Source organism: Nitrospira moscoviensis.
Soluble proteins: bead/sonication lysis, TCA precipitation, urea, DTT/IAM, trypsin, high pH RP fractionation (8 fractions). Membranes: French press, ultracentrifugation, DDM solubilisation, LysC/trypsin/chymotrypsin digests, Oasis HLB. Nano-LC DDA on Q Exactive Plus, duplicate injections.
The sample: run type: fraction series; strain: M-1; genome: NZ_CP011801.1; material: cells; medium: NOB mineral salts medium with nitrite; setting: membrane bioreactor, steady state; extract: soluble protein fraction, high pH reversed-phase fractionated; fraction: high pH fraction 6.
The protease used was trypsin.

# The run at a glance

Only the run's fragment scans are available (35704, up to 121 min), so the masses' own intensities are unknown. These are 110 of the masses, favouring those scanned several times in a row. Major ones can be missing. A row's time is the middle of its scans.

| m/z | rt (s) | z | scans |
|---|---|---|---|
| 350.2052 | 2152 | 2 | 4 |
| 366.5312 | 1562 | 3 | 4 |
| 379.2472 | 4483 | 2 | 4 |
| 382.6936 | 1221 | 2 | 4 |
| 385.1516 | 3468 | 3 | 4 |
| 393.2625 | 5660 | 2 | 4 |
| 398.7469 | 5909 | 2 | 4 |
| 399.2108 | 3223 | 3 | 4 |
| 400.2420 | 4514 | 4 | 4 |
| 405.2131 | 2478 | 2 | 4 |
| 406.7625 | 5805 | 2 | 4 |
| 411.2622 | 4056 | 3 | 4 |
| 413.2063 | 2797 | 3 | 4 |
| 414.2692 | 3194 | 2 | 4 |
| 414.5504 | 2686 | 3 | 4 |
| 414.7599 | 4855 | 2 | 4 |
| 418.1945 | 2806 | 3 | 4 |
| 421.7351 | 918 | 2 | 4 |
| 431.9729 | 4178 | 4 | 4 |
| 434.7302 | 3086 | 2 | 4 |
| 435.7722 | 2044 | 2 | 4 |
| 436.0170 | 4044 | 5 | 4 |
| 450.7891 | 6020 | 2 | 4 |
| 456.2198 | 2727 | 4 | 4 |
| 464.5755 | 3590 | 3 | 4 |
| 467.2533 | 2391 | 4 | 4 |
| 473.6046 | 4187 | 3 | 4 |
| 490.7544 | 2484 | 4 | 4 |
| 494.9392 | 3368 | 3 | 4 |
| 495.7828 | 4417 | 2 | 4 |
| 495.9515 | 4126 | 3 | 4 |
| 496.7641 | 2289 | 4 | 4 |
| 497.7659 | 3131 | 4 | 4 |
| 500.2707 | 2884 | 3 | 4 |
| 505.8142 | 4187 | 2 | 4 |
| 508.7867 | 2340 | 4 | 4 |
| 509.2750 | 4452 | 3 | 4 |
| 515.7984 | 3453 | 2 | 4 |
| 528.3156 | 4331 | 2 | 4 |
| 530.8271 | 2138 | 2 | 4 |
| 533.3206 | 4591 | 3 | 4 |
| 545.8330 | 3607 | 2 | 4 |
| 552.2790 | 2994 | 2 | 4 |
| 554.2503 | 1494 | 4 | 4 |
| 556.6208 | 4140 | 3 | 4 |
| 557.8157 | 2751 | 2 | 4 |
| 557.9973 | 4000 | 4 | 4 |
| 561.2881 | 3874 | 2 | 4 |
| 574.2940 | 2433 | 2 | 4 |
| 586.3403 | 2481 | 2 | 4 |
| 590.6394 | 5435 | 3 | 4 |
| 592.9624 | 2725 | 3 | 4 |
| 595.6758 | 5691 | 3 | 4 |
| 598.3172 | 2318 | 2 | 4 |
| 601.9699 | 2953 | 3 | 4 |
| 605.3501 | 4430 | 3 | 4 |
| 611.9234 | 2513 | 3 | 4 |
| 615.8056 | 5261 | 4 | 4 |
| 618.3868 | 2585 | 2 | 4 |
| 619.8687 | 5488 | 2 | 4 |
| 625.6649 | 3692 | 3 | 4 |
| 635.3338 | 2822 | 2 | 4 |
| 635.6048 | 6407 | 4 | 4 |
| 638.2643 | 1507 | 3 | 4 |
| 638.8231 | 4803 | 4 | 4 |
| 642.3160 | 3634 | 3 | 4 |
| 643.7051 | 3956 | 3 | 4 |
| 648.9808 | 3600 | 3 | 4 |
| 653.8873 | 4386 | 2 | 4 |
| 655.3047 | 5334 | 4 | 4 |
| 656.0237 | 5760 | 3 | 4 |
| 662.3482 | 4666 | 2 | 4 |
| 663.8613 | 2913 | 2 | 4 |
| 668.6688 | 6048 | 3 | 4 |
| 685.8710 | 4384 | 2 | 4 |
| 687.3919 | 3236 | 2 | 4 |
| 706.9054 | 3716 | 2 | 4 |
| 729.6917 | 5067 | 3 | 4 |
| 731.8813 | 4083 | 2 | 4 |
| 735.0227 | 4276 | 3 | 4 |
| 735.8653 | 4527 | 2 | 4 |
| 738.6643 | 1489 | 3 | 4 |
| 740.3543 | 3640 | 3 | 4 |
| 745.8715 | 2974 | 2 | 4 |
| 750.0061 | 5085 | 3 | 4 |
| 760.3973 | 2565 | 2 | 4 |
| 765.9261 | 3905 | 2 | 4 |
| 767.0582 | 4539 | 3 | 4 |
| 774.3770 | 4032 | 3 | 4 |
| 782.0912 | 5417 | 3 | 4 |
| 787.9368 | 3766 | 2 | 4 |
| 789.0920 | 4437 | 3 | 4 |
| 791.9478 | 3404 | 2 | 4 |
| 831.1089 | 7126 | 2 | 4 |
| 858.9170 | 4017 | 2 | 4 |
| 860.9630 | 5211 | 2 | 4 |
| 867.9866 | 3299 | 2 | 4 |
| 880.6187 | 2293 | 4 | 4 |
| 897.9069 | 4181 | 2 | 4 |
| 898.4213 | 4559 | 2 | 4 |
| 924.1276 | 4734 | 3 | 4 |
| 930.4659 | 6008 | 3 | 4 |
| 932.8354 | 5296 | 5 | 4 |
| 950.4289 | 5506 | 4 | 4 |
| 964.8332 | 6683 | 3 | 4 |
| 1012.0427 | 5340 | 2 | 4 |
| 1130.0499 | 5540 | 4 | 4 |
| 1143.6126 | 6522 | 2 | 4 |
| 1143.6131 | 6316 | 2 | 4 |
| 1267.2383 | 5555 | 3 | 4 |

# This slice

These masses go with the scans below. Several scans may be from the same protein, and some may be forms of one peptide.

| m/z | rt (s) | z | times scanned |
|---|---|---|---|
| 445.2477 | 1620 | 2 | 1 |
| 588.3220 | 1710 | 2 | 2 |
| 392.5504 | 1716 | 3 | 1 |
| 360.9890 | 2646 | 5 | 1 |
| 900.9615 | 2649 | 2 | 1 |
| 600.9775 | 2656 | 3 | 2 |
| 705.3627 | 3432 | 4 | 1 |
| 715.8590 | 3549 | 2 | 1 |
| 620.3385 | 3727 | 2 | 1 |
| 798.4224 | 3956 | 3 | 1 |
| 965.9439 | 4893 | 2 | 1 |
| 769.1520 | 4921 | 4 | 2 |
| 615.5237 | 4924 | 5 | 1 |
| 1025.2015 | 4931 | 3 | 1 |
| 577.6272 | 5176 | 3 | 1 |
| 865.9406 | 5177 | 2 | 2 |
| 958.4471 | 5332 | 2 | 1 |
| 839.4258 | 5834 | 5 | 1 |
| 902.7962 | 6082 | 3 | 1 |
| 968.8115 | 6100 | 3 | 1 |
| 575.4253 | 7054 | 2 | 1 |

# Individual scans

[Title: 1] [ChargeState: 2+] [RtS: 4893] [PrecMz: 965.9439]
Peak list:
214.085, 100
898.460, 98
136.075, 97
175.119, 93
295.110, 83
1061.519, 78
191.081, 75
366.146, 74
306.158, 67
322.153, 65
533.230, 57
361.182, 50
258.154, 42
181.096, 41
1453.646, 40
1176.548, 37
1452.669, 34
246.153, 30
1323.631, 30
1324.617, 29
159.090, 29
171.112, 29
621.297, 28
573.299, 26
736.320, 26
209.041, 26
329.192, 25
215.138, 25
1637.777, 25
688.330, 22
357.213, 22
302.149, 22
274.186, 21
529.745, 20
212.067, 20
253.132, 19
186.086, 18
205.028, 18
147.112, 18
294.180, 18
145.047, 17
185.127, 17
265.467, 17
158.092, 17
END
Ranked matches:
#1 FM[+15.9949]AIEFDYPTPEVEAR (prob. 99%)
Source protein: Protein CbbQ (cbbQ, A0A0K2GIM7)
Peak identities:
136.075 → Y immonium
158.092 → y1-NH3
175.119 → y1
246.153 → y2
295.110 → b2
302.149 → b3-CH4SO
366.146 → b3
898.460 → y8
1061.519 → y9
1176.548 → y10
1323.631 → y11
1452.669 → y12

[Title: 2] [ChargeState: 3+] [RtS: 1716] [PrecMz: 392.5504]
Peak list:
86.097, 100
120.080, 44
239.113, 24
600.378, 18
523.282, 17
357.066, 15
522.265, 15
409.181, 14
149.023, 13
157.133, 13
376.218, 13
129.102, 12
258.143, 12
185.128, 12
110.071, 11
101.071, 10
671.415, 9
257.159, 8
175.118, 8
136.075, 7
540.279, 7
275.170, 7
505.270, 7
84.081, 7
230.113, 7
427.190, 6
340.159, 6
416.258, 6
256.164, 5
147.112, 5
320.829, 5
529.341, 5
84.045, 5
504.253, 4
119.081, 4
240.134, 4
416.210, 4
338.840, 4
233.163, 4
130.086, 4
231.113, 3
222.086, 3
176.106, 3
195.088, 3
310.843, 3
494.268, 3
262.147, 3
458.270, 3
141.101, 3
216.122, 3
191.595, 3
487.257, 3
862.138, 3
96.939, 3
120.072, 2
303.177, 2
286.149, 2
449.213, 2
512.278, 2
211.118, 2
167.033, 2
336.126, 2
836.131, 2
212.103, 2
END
Ranked matches:
#1 THTSLLFTQK (prob. 99%)
Source protein: Shikimate kinase (NITMOv2_3438, A0A0K2GFU0)
Peak identities:
84.045 → Q-NH3 immonium
84.081 → K-NH3 immonium
86.097 → L/I immonium
101.071 → Q immonium
110.071 → H immonium
120.080 → F immonium
129.102 → y1-H2O
130.086 → y1-NH3
147.112 → y1
211.118 → a2
212.103 → TQ-H2O internal
230.113 → TQ internal
239.113 → b2
257.159 → y2-H2O
258.143 → y2-NH3
262.147 → y4²⁺
275.170 → y2
340.159 → b3
376.218 → y3
409.181 → b4-H2O
427.190 → b4
505.270 → y4-H2O
512.278 → a5
522.265 → b5-H2O
523.282 → y4
540.279 → b5

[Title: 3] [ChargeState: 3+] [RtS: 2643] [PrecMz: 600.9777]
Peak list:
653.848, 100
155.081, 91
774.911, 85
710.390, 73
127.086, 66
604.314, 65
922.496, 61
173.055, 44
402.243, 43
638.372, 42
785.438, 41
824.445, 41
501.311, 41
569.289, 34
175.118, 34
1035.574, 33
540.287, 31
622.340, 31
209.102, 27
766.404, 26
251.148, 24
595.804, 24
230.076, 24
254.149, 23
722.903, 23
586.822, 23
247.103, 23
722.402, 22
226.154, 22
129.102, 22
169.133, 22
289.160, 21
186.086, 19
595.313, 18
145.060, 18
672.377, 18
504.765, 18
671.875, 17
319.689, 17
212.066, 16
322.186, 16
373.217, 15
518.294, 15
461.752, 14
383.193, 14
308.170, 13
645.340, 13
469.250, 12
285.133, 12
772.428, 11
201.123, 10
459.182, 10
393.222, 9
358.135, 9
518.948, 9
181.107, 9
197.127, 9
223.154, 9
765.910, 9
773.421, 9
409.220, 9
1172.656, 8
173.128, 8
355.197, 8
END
Ranked matches:
#1 DGGQTVAHLHFHVLGGR (prob. 99%)
Source protein: Putative HIT-like protein (NITMOv2_0845, A0A0K2G8L1)
Peak identities:
145.060 → a2
173.055 → b2
175.118 → y1
212.066 → b3-H2O
230.076 → b3
289.160 → y3
308.170 → VAH internal
319.689 → y6²⁺
322.186 → AHL internal
358.135 → b4
393.222 → y7²⁺
402.243 → y4
409.220 → TVAH internal
459.182 → b5
461.752 → y8²⁺
501.311 → y5
518.294 → y9²⁺
586.822 → y10²⁺
622.340 → y11²⁺
638.372 → y6
671.875 → y12²⁺
672.377 → y12²⁺ 13C
722.402 → y13²⁺
722.903 → y13²⁺ 13C
785.438 → y7
922.496 → y8
1035.574 → y9

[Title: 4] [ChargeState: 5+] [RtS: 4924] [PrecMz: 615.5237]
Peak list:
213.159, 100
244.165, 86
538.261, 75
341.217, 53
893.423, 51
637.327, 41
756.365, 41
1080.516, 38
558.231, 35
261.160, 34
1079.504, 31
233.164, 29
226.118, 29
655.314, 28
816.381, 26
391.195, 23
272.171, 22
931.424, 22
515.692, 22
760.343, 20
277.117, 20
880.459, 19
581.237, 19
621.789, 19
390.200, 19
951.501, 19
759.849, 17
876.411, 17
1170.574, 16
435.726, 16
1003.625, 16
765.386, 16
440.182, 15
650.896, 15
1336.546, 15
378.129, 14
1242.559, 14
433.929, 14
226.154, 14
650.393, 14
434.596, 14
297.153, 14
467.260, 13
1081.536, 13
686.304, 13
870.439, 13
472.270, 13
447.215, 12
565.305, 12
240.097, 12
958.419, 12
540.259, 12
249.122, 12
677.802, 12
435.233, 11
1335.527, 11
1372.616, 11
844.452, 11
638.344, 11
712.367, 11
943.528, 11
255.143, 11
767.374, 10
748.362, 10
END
Ranked matches:
#1 VIYQDEHTLAFDDINPQAPVHSLIIPK (prob. 60%)
Source protein: Putative HIT-like protein (NITMOv2_0845, A0A0K2G8L1), if the peptide is right
Peak identities:
213.159 → b2
226.154 → y2-H2O
244.165 → y2
433.929 → y12³⁺
650.393 → y12²⁺
650.896 → y12²⁺ 13C
1003.625 → y9
1081.536 → b9-H2O
1170.574 → b10
Likely co-fragmented peptide: VILFEYWHTGYYPR, charge 3, m/z 615.31; its peaks: y2 272.171, y3 435.233, y5 655.314, y6 756.365, y7 893.423, y8 1079.504, y9 1242.559

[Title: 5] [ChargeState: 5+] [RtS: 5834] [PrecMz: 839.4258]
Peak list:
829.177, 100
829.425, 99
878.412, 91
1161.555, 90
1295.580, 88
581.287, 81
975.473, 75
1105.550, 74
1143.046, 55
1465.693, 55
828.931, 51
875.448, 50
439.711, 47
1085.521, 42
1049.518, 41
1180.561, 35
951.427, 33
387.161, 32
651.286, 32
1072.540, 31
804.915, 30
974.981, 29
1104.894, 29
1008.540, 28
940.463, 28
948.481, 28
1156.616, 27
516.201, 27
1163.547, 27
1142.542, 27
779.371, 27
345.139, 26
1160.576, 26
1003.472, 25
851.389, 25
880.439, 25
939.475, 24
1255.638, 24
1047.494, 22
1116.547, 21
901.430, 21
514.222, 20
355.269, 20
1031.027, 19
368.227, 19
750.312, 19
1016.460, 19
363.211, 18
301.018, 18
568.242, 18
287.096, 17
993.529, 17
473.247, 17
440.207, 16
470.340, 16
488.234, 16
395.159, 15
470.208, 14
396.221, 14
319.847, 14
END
Ranked matches:
#1 RDDEPHKPPEAVDEGSFGNRPLFRDDLVIDDVLSALR selected as M+3 (prob. 55%)
Source protein: Uncharacterized protein (NITMOv2_0781, A0A0K2G9D2), if the peptide is right
Peak identities:
387.161 → b3
439.711 → b7²⁺
488.234 → b8²⁺
516.201 → b4
750.312 → b6
878.412 → b7
975.473 → b8
1072.540 → y29³⁺
1104.894 → y30³⁺

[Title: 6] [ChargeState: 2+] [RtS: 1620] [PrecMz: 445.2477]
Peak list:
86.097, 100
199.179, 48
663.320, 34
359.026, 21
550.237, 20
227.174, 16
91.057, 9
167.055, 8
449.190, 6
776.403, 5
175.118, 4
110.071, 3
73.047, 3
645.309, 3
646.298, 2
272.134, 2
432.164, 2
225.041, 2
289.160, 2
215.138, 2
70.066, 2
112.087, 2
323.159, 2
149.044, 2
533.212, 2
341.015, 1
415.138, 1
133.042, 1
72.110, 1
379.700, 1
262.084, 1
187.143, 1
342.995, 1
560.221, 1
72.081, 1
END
Ranked matches:
#1 LLLTC[+57.0215]NR (prob. 99%)
Source protein: Putative HIT-like protein (NITMOv2_0845, A0A0K2G8L1)
Peak identities:
86.097 → L/I immonium
112.087 → R-NH3 immonium
133.042 → C(cam) immonium
175.118 → y1
187.143 → LT-CO internal
199.179 → a2
215.138 → LT internal
227.174 → b2
262.084 → TC[+57.0215] internal
272.134 → y2-NH3
289.160 → y2
323.159 → y5-H2O²⁺
379.700 → y6-H2O²⁺
432.164 → y3-NH3
449.190 → y3
533.212 → y4-NH3
550.237 → y4
645.309 → y5-H2O
646.298 → y5-NH3
663.320 → y5
776.403 → y6

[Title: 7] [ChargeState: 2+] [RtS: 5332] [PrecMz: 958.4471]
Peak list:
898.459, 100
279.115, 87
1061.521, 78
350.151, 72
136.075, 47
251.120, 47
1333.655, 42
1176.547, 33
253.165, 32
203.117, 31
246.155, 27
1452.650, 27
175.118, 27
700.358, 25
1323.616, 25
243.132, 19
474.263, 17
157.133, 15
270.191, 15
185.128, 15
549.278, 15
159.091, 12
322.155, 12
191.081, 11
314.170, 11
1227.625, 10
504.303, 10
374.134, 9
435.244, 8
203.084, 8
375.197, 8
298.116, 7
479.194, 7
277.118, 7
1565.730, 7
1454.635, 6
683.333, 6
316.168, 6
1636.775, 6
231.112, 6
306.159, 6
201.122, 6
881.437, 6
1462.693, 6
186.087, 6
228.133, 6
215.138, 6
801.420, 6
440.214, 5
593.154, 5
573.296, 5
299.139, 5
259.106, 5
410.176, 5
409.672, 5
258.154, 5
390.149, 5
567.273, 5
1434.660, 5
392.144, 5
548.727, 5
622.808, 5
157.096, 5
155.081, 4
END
Ranked matches:
#1 FMAIEFDYPTPEVEAR selected as M+1 (prob. 99%)
Source protein: Protein CbbQ (cbbQ, A0A0K2GIM7)
Peak identities:
136.075 → Y immonium
157.133 → AI-CO internal
175.118 → y1
185.128 → AI internal
203.084 → MA internal
215.138 → IE-CO internal
243.132 → IE internal
246.155 → y2
251.120 → a2
259.106 → EF-H2O internal
277.118 → EF internal
279.115 → b2
314.170 → AIE internal
316.168 → MAI internal
322.155 → a3
350.151 → b3
374.134 → EFD-H2O internal
375.197 → y3
392.144 → EFD internal
474.263 → y4
683.333 → y6-NH3
700.358 → y6
881.437 → y8-NH3
898.459 → y8
1061.521 → y9
1176.547 → y10
1323.616 → y11
1452.650 → y12
1565.730 → y13
1636.775 → y14

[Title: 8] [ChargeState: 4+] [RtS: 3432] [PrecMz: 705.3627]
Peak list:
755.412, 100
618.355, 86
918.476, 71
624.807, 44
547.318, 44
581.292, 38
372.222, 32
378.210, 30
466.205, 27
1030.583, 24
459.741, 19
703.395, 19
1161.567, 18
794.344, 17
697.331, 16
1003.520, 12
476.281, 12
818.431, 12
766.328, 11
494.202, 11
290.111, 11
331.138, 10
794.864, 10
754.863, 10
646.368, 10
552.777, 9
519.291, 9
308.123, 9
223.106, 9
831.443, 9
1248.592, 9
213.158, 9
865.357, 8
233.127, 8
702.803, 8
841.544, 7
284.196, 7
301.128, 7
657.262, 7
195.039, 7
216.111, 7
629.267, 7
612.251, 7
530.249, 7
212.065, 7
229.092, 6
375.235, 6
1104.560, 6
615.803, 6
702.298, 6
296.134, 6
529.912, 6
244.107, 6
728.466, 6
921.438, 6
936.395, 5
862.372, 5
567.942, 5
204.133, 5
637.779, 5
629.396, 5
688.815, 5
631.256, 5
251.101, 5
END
Ranked matches:
#1 LAAGGHEIASHGYGHELITAQGPQVFR selected as M+2 (prob. 60%)
Source protein: Putative Polysaccharide deacetylase (NITMOv2_3411, A0A0K2GFR6), if the peptide is right
Peak identities:
529.912 → b16³⁺
530.249 → b16³⁺ 13C
646.368 → y5
703.395 → y6
831.443 → y7
1003.520 → y9

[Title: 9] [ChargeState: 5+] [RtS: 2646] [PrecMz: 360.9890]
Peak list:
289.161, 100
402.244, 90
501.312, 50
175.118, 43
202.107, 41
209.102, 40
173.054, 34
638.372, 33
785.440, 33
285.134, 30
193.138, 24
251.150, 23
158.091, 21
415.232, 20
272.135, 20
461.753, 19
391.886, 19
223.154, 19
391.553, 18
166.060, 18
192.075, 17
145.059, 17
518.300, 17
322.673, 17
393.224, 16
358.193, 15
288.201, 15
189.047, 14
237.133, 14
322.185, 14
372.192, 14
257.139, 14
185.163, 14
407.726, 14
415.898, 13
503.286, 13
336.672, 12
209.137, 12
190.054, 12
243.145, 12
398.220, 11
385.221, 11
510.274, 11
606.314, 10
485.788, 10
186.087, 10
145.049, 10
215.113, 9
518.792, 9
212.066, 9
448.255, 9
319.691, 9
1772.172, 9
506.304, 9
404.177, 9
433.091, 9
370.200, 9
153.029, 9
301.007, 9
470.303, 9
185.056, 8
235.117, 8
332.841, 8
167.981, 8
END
The same neutral mass as scan 3, in a different charge state and at about the same time. Shared peaks include that scan's y4, y5, y6, y6²⁺, y7, y7²⁺, y8²⁺ and y9²⁺.
Ranked matches:
#1 DGGQTVAHLHFHVLGGR (prob. 99%)
Source protein: Putative HIT-like protein (NITMOv2_0845, A0A0K2G8L1)
Peak identities:
145.059 → a2
158.091 → y1-NH3
173.054 → b2
175.118 → y1
186.087 → GQ internal
209.102 → AH internal
209.137 → HV-CO internal
212.066 → b3-H2O
215.113 → y2-NH3
223.154 → HL-CO internal
237.133 → HV internal
251.150 → HL internal
257.139 → HF-CO internal
272.135 → y3-NH3
285.134 → HF internal
289.161 → y3
319.691 → y6²⁺
322.185 → AHL internal
385.221 → y4-NH3
391.553 → y10³⁺
391.886 → y10³⁺ 13C
393.224 → y7²⁺
398.220 → LHF internal
402.244 → y4
415.232 → y11³⁺
448.255 → y12³⁺
461.753 → y8²⁺
501.312 → y5
518.300 → y9²⁺
638.372 → y6
785.440 → y7

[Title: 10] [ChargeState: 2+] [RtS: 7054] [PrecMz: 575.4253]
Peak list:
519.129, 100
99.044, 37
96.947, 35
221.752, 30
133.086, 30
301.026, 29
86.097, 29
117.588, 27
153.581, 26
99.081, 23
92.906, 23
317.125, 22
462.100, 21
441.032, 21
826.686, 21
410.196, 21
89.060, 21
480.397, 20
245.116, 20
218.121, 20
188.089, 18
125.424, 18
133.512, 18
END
Ranked matches: no confident match

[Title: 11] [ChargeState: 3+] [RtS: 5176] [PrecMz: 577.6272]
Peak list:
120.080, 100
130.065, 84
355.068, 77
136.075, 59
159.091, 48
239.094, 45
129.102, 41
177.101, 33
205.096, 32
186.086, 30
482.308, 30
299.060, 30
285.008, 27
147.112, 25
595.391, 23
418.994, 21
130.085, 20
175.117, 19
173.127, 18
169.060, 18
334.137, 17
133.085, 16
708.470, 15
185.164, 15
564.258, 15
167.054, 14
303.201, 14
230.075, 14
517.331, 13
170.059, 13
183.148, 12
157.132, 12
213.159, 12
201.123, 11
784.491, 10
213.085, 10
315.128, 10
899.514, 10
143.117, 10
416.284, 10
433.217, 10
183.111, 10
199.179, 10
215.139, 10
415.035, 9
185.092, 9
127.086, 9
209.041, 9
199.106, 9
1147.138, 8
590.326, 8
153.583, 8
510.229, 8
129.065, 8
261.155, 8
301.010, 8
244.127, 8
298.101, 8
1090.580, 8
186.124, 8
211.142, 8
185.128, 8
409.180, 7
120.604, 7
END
Ranked matches:
#1 GQETVWMDGPLTLGVK (prob. 99%)
Source protein: Protein CbbQ (cbbQ, A0A0K2GIM7)
Peak identities:
129.102 → y1-H2O
130.085 → y1-NH3
147.112 → y1
159.091 → W immonium
169.060 → b2-NH3
186.086 → b2
298.101 → b3-NH3
303.201 → y3
315.128 → b3
416.284 → y4
517.331 → y5
784.491 → y8
899.514 → y9

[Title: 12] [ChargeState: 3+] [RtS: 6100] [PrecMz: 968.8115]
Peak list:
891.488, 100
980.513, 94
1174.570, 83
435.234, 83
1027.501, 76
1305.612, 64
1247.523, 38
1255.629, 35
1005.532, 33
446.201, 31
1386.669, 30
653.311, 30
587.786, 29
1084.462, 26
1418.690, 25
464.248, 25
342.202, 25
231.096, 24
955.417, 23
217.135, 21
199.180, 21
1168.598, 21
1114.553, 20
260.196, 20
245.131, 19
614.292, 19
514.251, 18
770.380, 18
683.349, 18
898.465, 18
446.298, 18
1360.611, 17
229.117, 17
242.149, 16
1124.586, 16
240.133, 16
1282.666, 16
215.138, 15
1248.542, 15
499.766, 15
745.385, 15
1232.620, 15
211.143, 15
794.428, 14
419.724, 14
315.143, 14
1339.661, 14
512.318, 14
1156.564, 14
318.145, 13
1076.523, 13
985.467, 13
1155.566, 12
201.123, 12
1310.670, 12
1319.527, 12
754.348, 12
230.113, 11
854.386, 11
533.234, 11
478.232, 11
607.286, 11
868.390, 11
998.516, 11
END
Ranked matches:
#1 KGQVVEAADEFMLVMSYNPGYQSVLK selected as M+1 (prob. 99%)
Source protein: Protein CbbQ (cbbQ, A0A0K2GIM7)
Peak identities:
201.123 → VE-CO internal
215.138 → y4-NH3²⁺
217.135 → ML-CO internal
229.117 → VE internal
245.131 → ML internal
260.196 → y2
318.145 → VMS internal
446.201 → PGYQ internal
446.298 → y4
478.232 → YQSV internal
512.318 → b5
514.251 → b10²⁺
533.234 → PGYQS internal
587.786 → b11²⁺
653.311 → b12²⁺
794.428 → y7
891.488 → y8
898.465 → b9
1005.532 → y9
1027.501 → b10
1156.564 → b11-H2O
1168.598 → y10
1174.570 → b11
1255.629 → y11
1305.612 → b12
1386.669 → y12
1418.690 → b13

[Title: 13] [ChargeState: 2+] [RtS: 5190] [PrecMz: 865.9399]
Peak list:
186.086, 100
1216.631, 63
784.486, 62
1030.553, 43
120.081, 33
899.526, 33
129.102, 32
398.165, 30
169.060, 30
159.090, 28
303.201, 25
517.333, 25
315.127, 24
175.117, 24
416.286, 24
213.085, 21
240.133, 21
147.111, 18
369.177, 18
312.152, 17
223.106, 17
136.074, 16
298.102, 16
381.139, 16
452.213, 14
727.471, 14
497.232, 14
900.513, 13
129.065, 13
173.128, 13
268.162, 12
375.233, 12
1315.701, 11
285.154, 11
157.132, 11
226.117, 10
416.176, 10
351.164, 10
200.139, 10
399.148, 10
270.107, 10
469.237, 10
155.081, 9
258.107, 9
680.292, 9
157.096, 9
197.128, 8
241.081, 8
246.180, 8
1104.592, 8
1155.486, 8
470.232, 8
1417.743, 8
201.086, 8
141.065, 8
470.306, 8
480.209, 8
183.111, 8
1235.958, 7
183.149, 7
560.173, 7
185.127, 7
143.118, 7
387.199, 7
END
The same neutral mass as scan 11, at another charge and at about the same time. Shared peaks include that scan's b2, b3, y1, y3, y4, y5, y8 and y9.
Ranked matches:
#1 GQETVWMDGPLTLGVK (prob. 99%)
Source protein: Protein CbbQ (cbbQ, A0A0K2GIM7)
Peak identities:
129.102 → y1-H2O
147.111 → y1
155.081 → GP internal
157.096 → GV internal
159.090 → W immonium
169.060 → b2-NH3
186.086 → b2
246.180 → y2
258.107 → QE internal
268.162 → GPL internal
270.107 → DGP internal
298.102 → b3-NH3
303.201 → y3
315.127 → b3
387.199 → TVW internal
398.165 → b4-H2O
399.148 → b4-NH3
416.176 → b4
416.286 → y4
497.232 → b5-H2O
517.333 → y5
727.471 → y7
784.486 → y8
899.526 → y9
1030.553 → y10
1216.631 → y11
1315.701 → y12

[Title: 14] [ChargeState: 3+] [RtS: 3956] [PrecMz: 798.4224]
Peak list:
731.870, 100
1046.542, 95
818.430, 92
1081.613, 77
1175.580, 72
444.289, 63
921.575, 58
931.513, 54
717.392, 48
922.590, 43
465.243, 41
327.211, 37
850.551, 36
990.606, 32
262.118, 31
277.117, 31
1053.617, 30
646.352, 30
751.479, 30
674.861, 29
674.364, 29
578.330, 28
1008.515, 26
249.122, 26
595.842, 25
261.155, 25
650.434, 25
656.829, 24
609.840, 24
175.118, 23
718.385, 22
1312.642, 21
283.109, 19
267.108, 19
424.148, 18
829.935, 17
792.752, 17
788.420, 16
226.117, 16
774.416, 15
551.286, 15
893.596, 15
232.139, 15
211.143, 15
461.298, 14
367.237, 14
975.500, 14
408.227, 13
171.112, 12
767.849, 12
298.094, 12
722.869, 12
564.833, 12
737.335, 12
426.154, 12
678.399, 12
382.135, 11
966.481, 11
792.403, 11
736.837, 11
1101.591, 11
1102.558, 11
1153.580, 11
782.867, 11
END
Ranked matches:
#1 LGRPLITVAC[+57.0215]HEDLTASDLVGR (prob. 99%)
Source protein: Protein CbbQ (cbbQ, A0A0K2GIM7)
Peak identities:
171.112 → b2
175.118 → y1
211.143 → PL internal
232.139 → y2
267.108 → HE internal
298.094 → C[+57.0215]H internal
327.211 → b3
367.237 → b7-H2O²⁺
382.135 → HED internal
444.289 → y4
461.298 → b9²⁺
609.840 → b11²⁺
646.352 → y6
650.434 → b6
656.829 → y12²⁺
674.364 → b12²⁺
674.861 → b12²⁺ 13C
717.392 → y7
722.869 → b13-H2O²⁺
731.870 → b13²⁺
736.837 → y13²⁺
737.335 → y13²⁺ 13C
751.479 → b7
788.420 → b14²⁺
792.403 → p-H2O³⁺
792.752 → p-NH3³⁺
818.430 → y8
829.935 → b15-H2O²⁺
850.551 → b8
921.575 → b9
931.513 → y9
966.481 → b18-H2O²⁺
975.500 → b18²⁺
1046.542 → y10
1053.617 → a10
1081.613 → b10
1175.580 → y11
1312.642 → y12

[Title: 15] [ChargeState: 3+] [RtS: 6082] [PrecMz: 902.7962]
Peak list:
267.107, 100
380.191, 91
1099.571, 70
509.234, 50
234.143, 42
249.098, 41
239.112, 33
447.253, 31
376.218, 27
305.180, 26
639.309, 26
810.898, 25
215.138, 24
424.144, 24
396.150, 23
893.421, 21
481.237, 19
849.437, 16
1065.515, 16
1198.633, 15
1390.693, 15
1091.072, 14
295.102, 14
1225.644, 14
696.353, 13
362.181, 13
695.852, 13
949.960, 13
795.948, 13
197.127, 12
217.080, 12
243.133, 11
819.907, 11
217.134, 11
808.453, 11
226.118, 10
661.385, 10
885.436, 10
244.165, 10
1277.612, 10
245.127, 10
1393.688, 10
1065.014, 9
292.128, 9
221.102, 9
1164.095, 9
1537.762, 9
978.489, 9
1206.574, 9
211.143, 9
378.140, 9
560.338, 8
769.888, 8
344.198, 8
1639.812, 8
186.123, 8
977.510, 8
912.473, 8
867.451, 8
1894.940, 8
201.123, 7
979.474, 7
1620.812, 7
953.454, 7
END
Ranked matches:
#1 IEHEPFYAEVRDEVALFTIAAASK (prob. 99%)
Source protein: Protein CbbQ (cbbQ, A0A0K2GIM7)
Peak identities:
215.138 → a2
217.134 → PF-CO internal
234.143 → y2
239.112 → EH-CO internal
243.133 → b2
245.127 → PF internal
249.098 → EH-H2O internal
267.107 → EH internal
305.180 → y3
362.181 → b3-H2O
376.218 → y4
378.140 → EHE-H2O internal
380.191 → b3
396.150 → EHE internal
447.253 → y5
481.237 → a4
509.234 → b4
560.338 → y6
661.385 → y7
795.948 → y15²⁺
808.453 → y8
893.421 → b15²⁺
949.960 → b16²⁺
977.510 → y18²⁺
1065.014 → b18-H2O²⁺
1065.515 → b18-NH3²⁺
1099.571 → y20²⁺
1164.095 → y21²⁺

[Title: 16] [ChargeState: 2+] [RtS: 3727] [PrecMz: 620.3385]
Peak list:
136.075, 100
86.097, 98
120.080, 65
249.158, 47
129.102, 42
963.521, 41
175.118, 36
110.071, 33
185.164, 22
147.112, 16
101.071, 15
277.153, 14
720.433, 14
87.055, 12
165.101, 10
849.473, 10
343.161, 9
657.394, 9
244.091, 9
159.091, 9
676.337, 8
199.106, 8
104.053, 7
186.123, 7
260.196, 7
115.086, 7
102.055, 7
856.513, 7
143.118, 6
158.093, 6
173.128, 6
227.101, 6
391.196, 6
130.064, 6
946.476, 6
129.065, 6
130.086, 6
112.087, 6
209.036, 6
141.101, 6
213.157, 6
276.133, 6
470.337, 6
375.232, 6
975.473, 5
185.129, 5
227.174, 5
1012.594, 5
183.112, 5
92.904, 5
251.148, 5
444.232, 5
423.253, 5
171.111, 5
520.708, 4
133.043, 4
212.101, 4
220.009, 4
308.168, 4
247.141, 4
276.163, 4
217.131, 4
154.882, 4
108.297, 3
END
Ranked matches:
#1 YLNEVFVVTR (prob. 99%)
Source protein: Folate/biopterin family MFS transporter (NITMOv2_0030, A0A0K2G6K1)
Peak identities:
86.097 → L/I immonium
87.055 → N immonium
102.055 → E immonium
112.087 → R-NH3 immonium
120.080 → F immonium
136.075 → Y immonium
158.093 → y1-NH3
175.118 → y1
244.091 → NE internal
247.141 → VF internal
249.158 → a2
276.163 → y2
277.153 → b2
343.161 → NEV internal
375.232 → y3
391.196 → b3
720.433 → y6
849.473 → y7
963.521 → y8

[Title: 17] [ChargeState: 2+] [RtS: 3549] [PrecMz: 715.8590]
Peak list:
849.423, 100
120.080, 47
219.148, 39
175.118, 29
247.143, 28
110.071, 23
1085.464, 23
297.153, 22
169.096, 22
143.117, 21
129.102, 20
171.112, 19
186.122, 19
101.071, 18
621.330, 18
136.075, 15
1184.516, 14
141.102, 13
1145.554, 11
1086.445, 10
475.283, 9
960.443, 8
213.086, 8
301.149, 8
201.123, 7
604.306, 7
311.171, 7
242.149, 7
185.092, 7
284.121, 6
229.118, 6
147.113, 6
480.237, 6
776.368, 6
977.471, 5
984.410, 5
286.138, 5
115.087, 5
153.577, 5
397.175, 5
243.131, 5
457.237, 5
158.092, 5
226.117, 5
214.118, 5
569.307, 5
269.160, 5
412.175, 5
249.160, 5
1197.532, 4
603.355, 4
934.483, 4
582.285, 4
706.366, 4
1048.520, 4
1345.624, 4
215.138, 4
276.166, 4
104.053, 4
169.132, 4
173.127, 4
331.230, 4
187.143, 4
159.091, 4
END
Ranked matches:
#1 GLDPAQPMPFTTR (prob. 90%)
Source protein: Shikimate kinase (NITMOv2_3438, A0A0K2GFU0)
Peak identities:
101.071 → Q immonium
104.053 → M immonium
120.080 → F immonium
143.117 → a2
158.092 → y1-NH3
171.112 → b2
175.118 → y1
276.166 → y2
284.121 → DPA internal
286.138 → b3
297.153 → PAQ internal
480.237 → y8-H2O²⁺
582.285 → b6
604.306 → y5-NH3
621.330 → y5
849.423 → y7
977.471 → y8
1048.520 → y9

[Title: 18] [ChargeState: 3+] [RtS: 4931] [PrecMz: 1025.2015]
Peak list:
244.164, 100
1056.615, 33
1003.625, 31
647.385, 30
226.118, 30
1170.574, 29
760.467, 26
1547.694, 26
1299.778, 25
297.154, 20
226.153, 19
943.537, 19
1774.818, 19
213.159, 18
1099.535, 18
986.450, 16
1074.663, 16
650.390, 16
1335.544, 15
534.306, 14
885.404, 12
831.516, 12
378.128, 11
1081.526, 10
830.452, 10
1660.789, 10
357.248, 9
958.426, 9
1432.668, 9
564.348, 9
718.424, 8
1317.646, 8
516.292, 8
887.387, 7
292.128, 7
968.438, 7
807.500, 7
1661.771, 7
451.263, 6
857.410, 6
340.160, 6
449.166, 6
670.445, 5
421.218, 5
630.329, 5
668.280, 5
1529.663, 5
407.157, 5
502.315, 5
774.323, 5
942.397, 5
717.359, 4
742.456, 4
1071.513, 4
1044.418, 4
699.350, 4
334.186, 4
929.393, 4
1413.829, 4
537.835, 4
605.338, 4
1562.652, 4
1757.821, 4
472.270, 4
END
Ranked matches:
#1 VIYQDEHTLAFDDINPQAPVHSLIIPK (prob. 99%)
Source protein: Putative HIT-like protein (NITMOv2_0845, A0A0K2G8L1)
Peak identities:
213.159 → b2
226.118 → PQ internal
226.153 → y2-H2O
244.164 → y2
292.128 → YQ internal
297.154 → PQA internal
334.186 → PVH internal
340.160 → NPQ internal
357.248 → y3
378.128 → FDD internal
407.157 → YQD internal
421.218 → PVHS internal
449.166 → AFDD internal
451.263 → HSLI internal
502.315 → y9²⁺
537.835 → y10²⁺
630.329 → PQAPVH internal
647.385 → PVHSLI internal
650.390 → y12²⁺
670.445 → y6
807.500 → y7
857.410 → a7
885.404 → b7
968.438 → b8-H2O
986.450 → b8
1003.625 → y9
1074.663 → y10
1081.526 → b9-H2O
1099.535 → b9
1170.574 → b10
1299.778 → y12
1317.646 → b11
1432.668 → b12
1547.694 → b13
1660.789 → b14
1774.818 → b15

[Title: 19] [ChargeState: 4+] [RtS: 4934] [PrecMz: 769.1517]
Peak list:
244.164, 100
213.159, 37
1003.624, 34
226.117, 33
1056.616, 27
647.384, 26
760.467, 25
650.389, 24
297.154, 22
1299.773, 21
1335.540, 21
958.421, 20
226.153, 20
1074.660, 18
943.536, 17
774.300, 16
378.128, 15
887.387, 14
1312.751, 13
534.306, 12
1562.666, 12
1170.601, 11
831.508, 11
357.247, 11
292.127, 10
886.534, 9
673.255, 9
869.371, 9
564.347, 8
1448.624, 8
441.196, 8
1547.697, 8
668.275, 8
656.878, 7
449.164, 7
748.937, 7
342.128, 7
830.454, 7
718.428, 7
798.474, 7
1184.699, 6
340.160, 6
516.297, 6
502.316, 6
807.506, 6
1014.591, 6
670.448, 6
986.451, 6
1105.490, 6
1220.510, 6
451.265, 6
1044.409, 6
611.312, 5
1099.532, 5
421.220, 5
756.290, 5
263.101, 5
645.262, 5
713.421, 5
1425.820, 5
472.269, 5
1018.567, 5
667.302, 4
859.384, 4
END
Same neutral mass as scan 18, in a different charge state and at about the same time. Shared peaks include scan 18's y3, y6, y7, y9, y9²⁺, y10, y12 and y12²⁺.
Ranked matches:
#1 VIYQDEHTLAFDDINPQAPVHSLIIPK (prob. 90%)
Source protein: Putative HIT-like protein (NITMOv2_0845, A0A0K2G8L1)
Peak identities:
213.159 → b2
226.153 → y2-H2O
244.164 → y2
297.154 → PQA internal
340.160 → NPQ internal
357.247 → y3
378.128 → FDD internal
421.220 → PVHS internal
449.164 → AFDD internal
451.265 → HSLI internal
502.316 → y9²⁺
647.384 → PVHSLI internal
650.389 → y12²⁺
670.448 → y6
807.506 → y7
986.451 → b8
1003.624 → y9
1074.660 → y10
1099.532 → b9
1184.699 → y11-H2O
1299.773 → y12
1547.697 → b13

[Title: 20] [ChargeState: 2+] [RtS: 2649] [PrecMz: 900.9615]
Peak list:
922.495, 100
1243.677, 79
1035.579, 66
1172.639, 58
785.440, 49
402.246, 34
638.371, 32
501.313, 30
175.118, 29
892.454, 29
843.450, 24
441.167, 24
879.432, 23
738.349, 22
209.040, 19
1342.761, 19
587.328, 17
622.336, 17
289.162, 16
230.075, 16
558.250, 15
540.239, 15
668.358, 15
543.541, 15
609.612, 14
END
Same neutral mass as scan 9, at another charge and at about the same time. Recurring here: that scan's y1, y3, y4, y5, y6 and y7.
Ranked matches:
#1 DGGQTVAHLHFHVLGGR (prob. 99%)
Source protein: Putative HIT-like protein (NITMOv2_0845, A0A0K2G8L1)
Peak identities:
175.118 → y1
230.075 → b3
289.162 → y3
402.246 → y4
441.167 → b5-H2O
501.313 → y5
540.239 → b6-H2O
558.250 → b6
622.336 → y11²⁺
638.371 → y6
785.440 → y7
843.450 → y16²⁺
879.432 → b9
892.454 → p-NH3²⁺
922.495 → y8
1035.579 → y9
1172.639 → y10
1243.677 → y11
1342.761 → y12

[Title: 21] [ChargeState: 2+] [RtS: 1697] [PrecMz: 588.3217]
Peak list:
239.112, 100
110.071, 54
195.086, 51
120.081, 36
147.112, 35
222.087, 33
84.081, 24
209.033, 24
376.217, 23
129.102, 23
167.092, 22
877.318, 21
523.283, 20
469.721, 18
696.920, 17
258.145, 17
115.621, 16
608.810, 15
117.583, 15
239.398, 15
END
The same neutral mass as scan 2, in a different charge state and at about the same time. Recurring here: that scan's b2, y1, y3 and y4.
Ranked matches:
#1 THTSLLFTQK (prob. 90%)
Source protein: Shikimate kinase (NITMOv2_3438, A0A0K2GFU0)
Peak identities:
84.081 → K-NH3 immonium
110.071 → H immonium
120.081 → F immonium
129.102 → y1-H2O
147.112 → y1
239.112 → b2
258.145 → y2-NH3
376.217 → y3
523.283 → y4

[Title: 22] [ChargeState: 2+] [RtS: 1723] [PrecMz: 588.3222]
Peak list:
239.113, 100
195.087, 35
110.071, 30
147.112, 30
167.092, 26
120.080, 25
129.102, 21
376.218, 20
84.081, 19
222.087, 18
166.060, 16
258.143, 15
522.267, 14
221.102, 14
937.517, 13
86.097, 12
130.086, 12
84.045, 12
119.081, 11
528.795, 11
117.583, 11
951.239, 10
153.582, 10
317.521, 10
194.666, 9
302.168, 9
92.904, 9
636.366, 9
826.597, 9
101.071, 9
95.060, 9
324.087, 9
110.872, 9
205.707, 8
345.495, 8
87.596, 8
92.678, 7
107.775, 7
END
The same neutral mass as scan 2, in a different charge state and at about the same time. Recurring here: scan 2's b2, y1 and y3.
Ranked matches:
#1 THTSLLFTQK (prob. 90%)
Source protein: Shikimate kinase (NITMOv2_3438, A0A0K2GFU0)
Peak identities:
84.045 → Q-NH3 immonium
84.081 → K-NH3 immonium
86.097 → L/I immonium
101.071 → Q immonium
110.071 → H immonium
120.080 → F immonium
129.102 → y1-H2O
130.086 → y1-NH3
147.112 → y1
221.102 → b2-H2O
239.113 → b2
258.143 → y2-NH3
302.168 → TSL internal
376.218 → y3
522.267 → b5-H2O
528.795 → y9-H2O²⁺
636.366 → y5
937.517 → y8

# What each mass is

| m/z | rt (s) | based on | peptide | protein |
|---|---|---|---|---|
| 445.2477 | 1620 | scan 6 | LLLTC[+57.0215]NR | Putative HIT-like protein (A0A0K2G8L1) |
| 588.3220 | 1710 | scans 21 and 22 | THTSLLFTQK | Shikimate kinase (A0A0K2GFU0) |
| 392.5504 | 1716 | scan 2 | THTSLLFTQK | Shikimate kinase (A0A0K2GFU0) |
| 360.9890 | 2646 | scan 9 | DGGQTVAHLHFHVLGGR | Putative HIT-like protein (A0A0K2G8L1) |
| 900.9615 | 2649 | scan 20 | DGGQTVAHLHFHVLGGR | Putative HIT-like protein (A0A0K2G8L1) |
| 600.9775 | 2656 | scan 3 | DGGQTVAHLHFHVLGGR | Putative HIT-like protein (A0A0K2G8L1) |
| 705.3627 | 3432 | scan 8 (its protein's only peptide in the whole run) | LAAGGHEIASHGYGHELITAQGPQVFR selected as M+2 (uncertain) | Putative Polysaccharide deacetylase (A0A0K2GFR6), if the peptide is right (rests on one peptide) |
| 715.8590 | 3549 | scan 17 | GLDPAQPMPFTTR | Shikimate kinase (A0A0K2GFU0) |
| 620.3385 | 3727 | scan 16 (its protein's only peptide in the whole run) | YLNEVFVVTR | Folate/biopterin family MFS transporter (A0A0K2G6K1) (rests on one peptide) |
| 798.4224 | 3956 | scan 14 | LGRPLITVAC[+57.0215]HEDLTASDLVGR | cbbQ |
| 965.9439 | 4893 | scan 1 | FM[+15.9949]AIEFDYPTPEVEAR | cbbQ |
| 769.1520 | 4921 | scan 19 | VIYQDEHTLAFDDINPQAPVHSLIIPK | Putative HIT-like protein (A0A0K2G8L1) |
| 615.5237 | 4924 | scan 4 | VIYQDEHTLAFDDINPQAPVHSLIIPK (uncertain) | Putative HIT-like protein (A0A0K2G8L1), if the peptide is right |
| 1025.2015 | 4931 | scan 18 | VIYQDEHTLAFDDINPQAPVHSLIIPK | Putative HIT-like protein (A0A0K2G8L1) |
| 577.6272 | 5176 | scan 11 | GQETVWMDGPLTLGVK | cbbQ |
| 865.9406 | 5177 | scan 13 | GQETVWMDGPLTLGVK | cbbQ |
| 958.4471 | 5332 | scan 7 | FMAIEFDYPTPEVEAR selected as M+1 | cbbQ |
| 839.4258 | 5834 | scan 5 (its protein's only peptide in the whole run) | RDDEPHKPPEAVDEGSFGNRPLFRDDLVIDDVLSALR selected as M+3 (uncertain) | Uncharacterized protein (A0A0K2G9D2), if the peptide is right (rests on one peptide) |
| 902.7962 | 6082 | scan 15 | IEHEPFYAEVRDEVALFTIAAASK | cbbQ |
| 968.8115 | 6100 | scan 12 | KGQVVEAADEFMLVMSYNPGYQSVLK selected as M+1 | cbbQ |
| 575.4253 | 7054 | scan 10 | unassigned | - |

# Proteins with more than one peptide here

- Scans 1, 7, 11, 12, 13, 14 and 15: 5 peptides of Protein CbbQ (cbbQ, A0A0K2GIM7). These scans cover residues 15-38, 62-83, 88-103, 139-164 and 174-189 of its 272 residues.
- Scans 2, 17, 21 and 22: 2 peptides of Shikimate kinase (NITMOv2_3438, A0A0K2GFU0). These scans cover residues 37-59 of its 195 residues.
- Scans 3, 6, 9, 18, 19 and 20: 3 peptides of Putative HIT-like protein (NITMOv2_0845, A0A0K2G8L1). These scans cover residues 18-44, 64-70 and 91-107 of its 114 residues. Scan 4 may belong here too.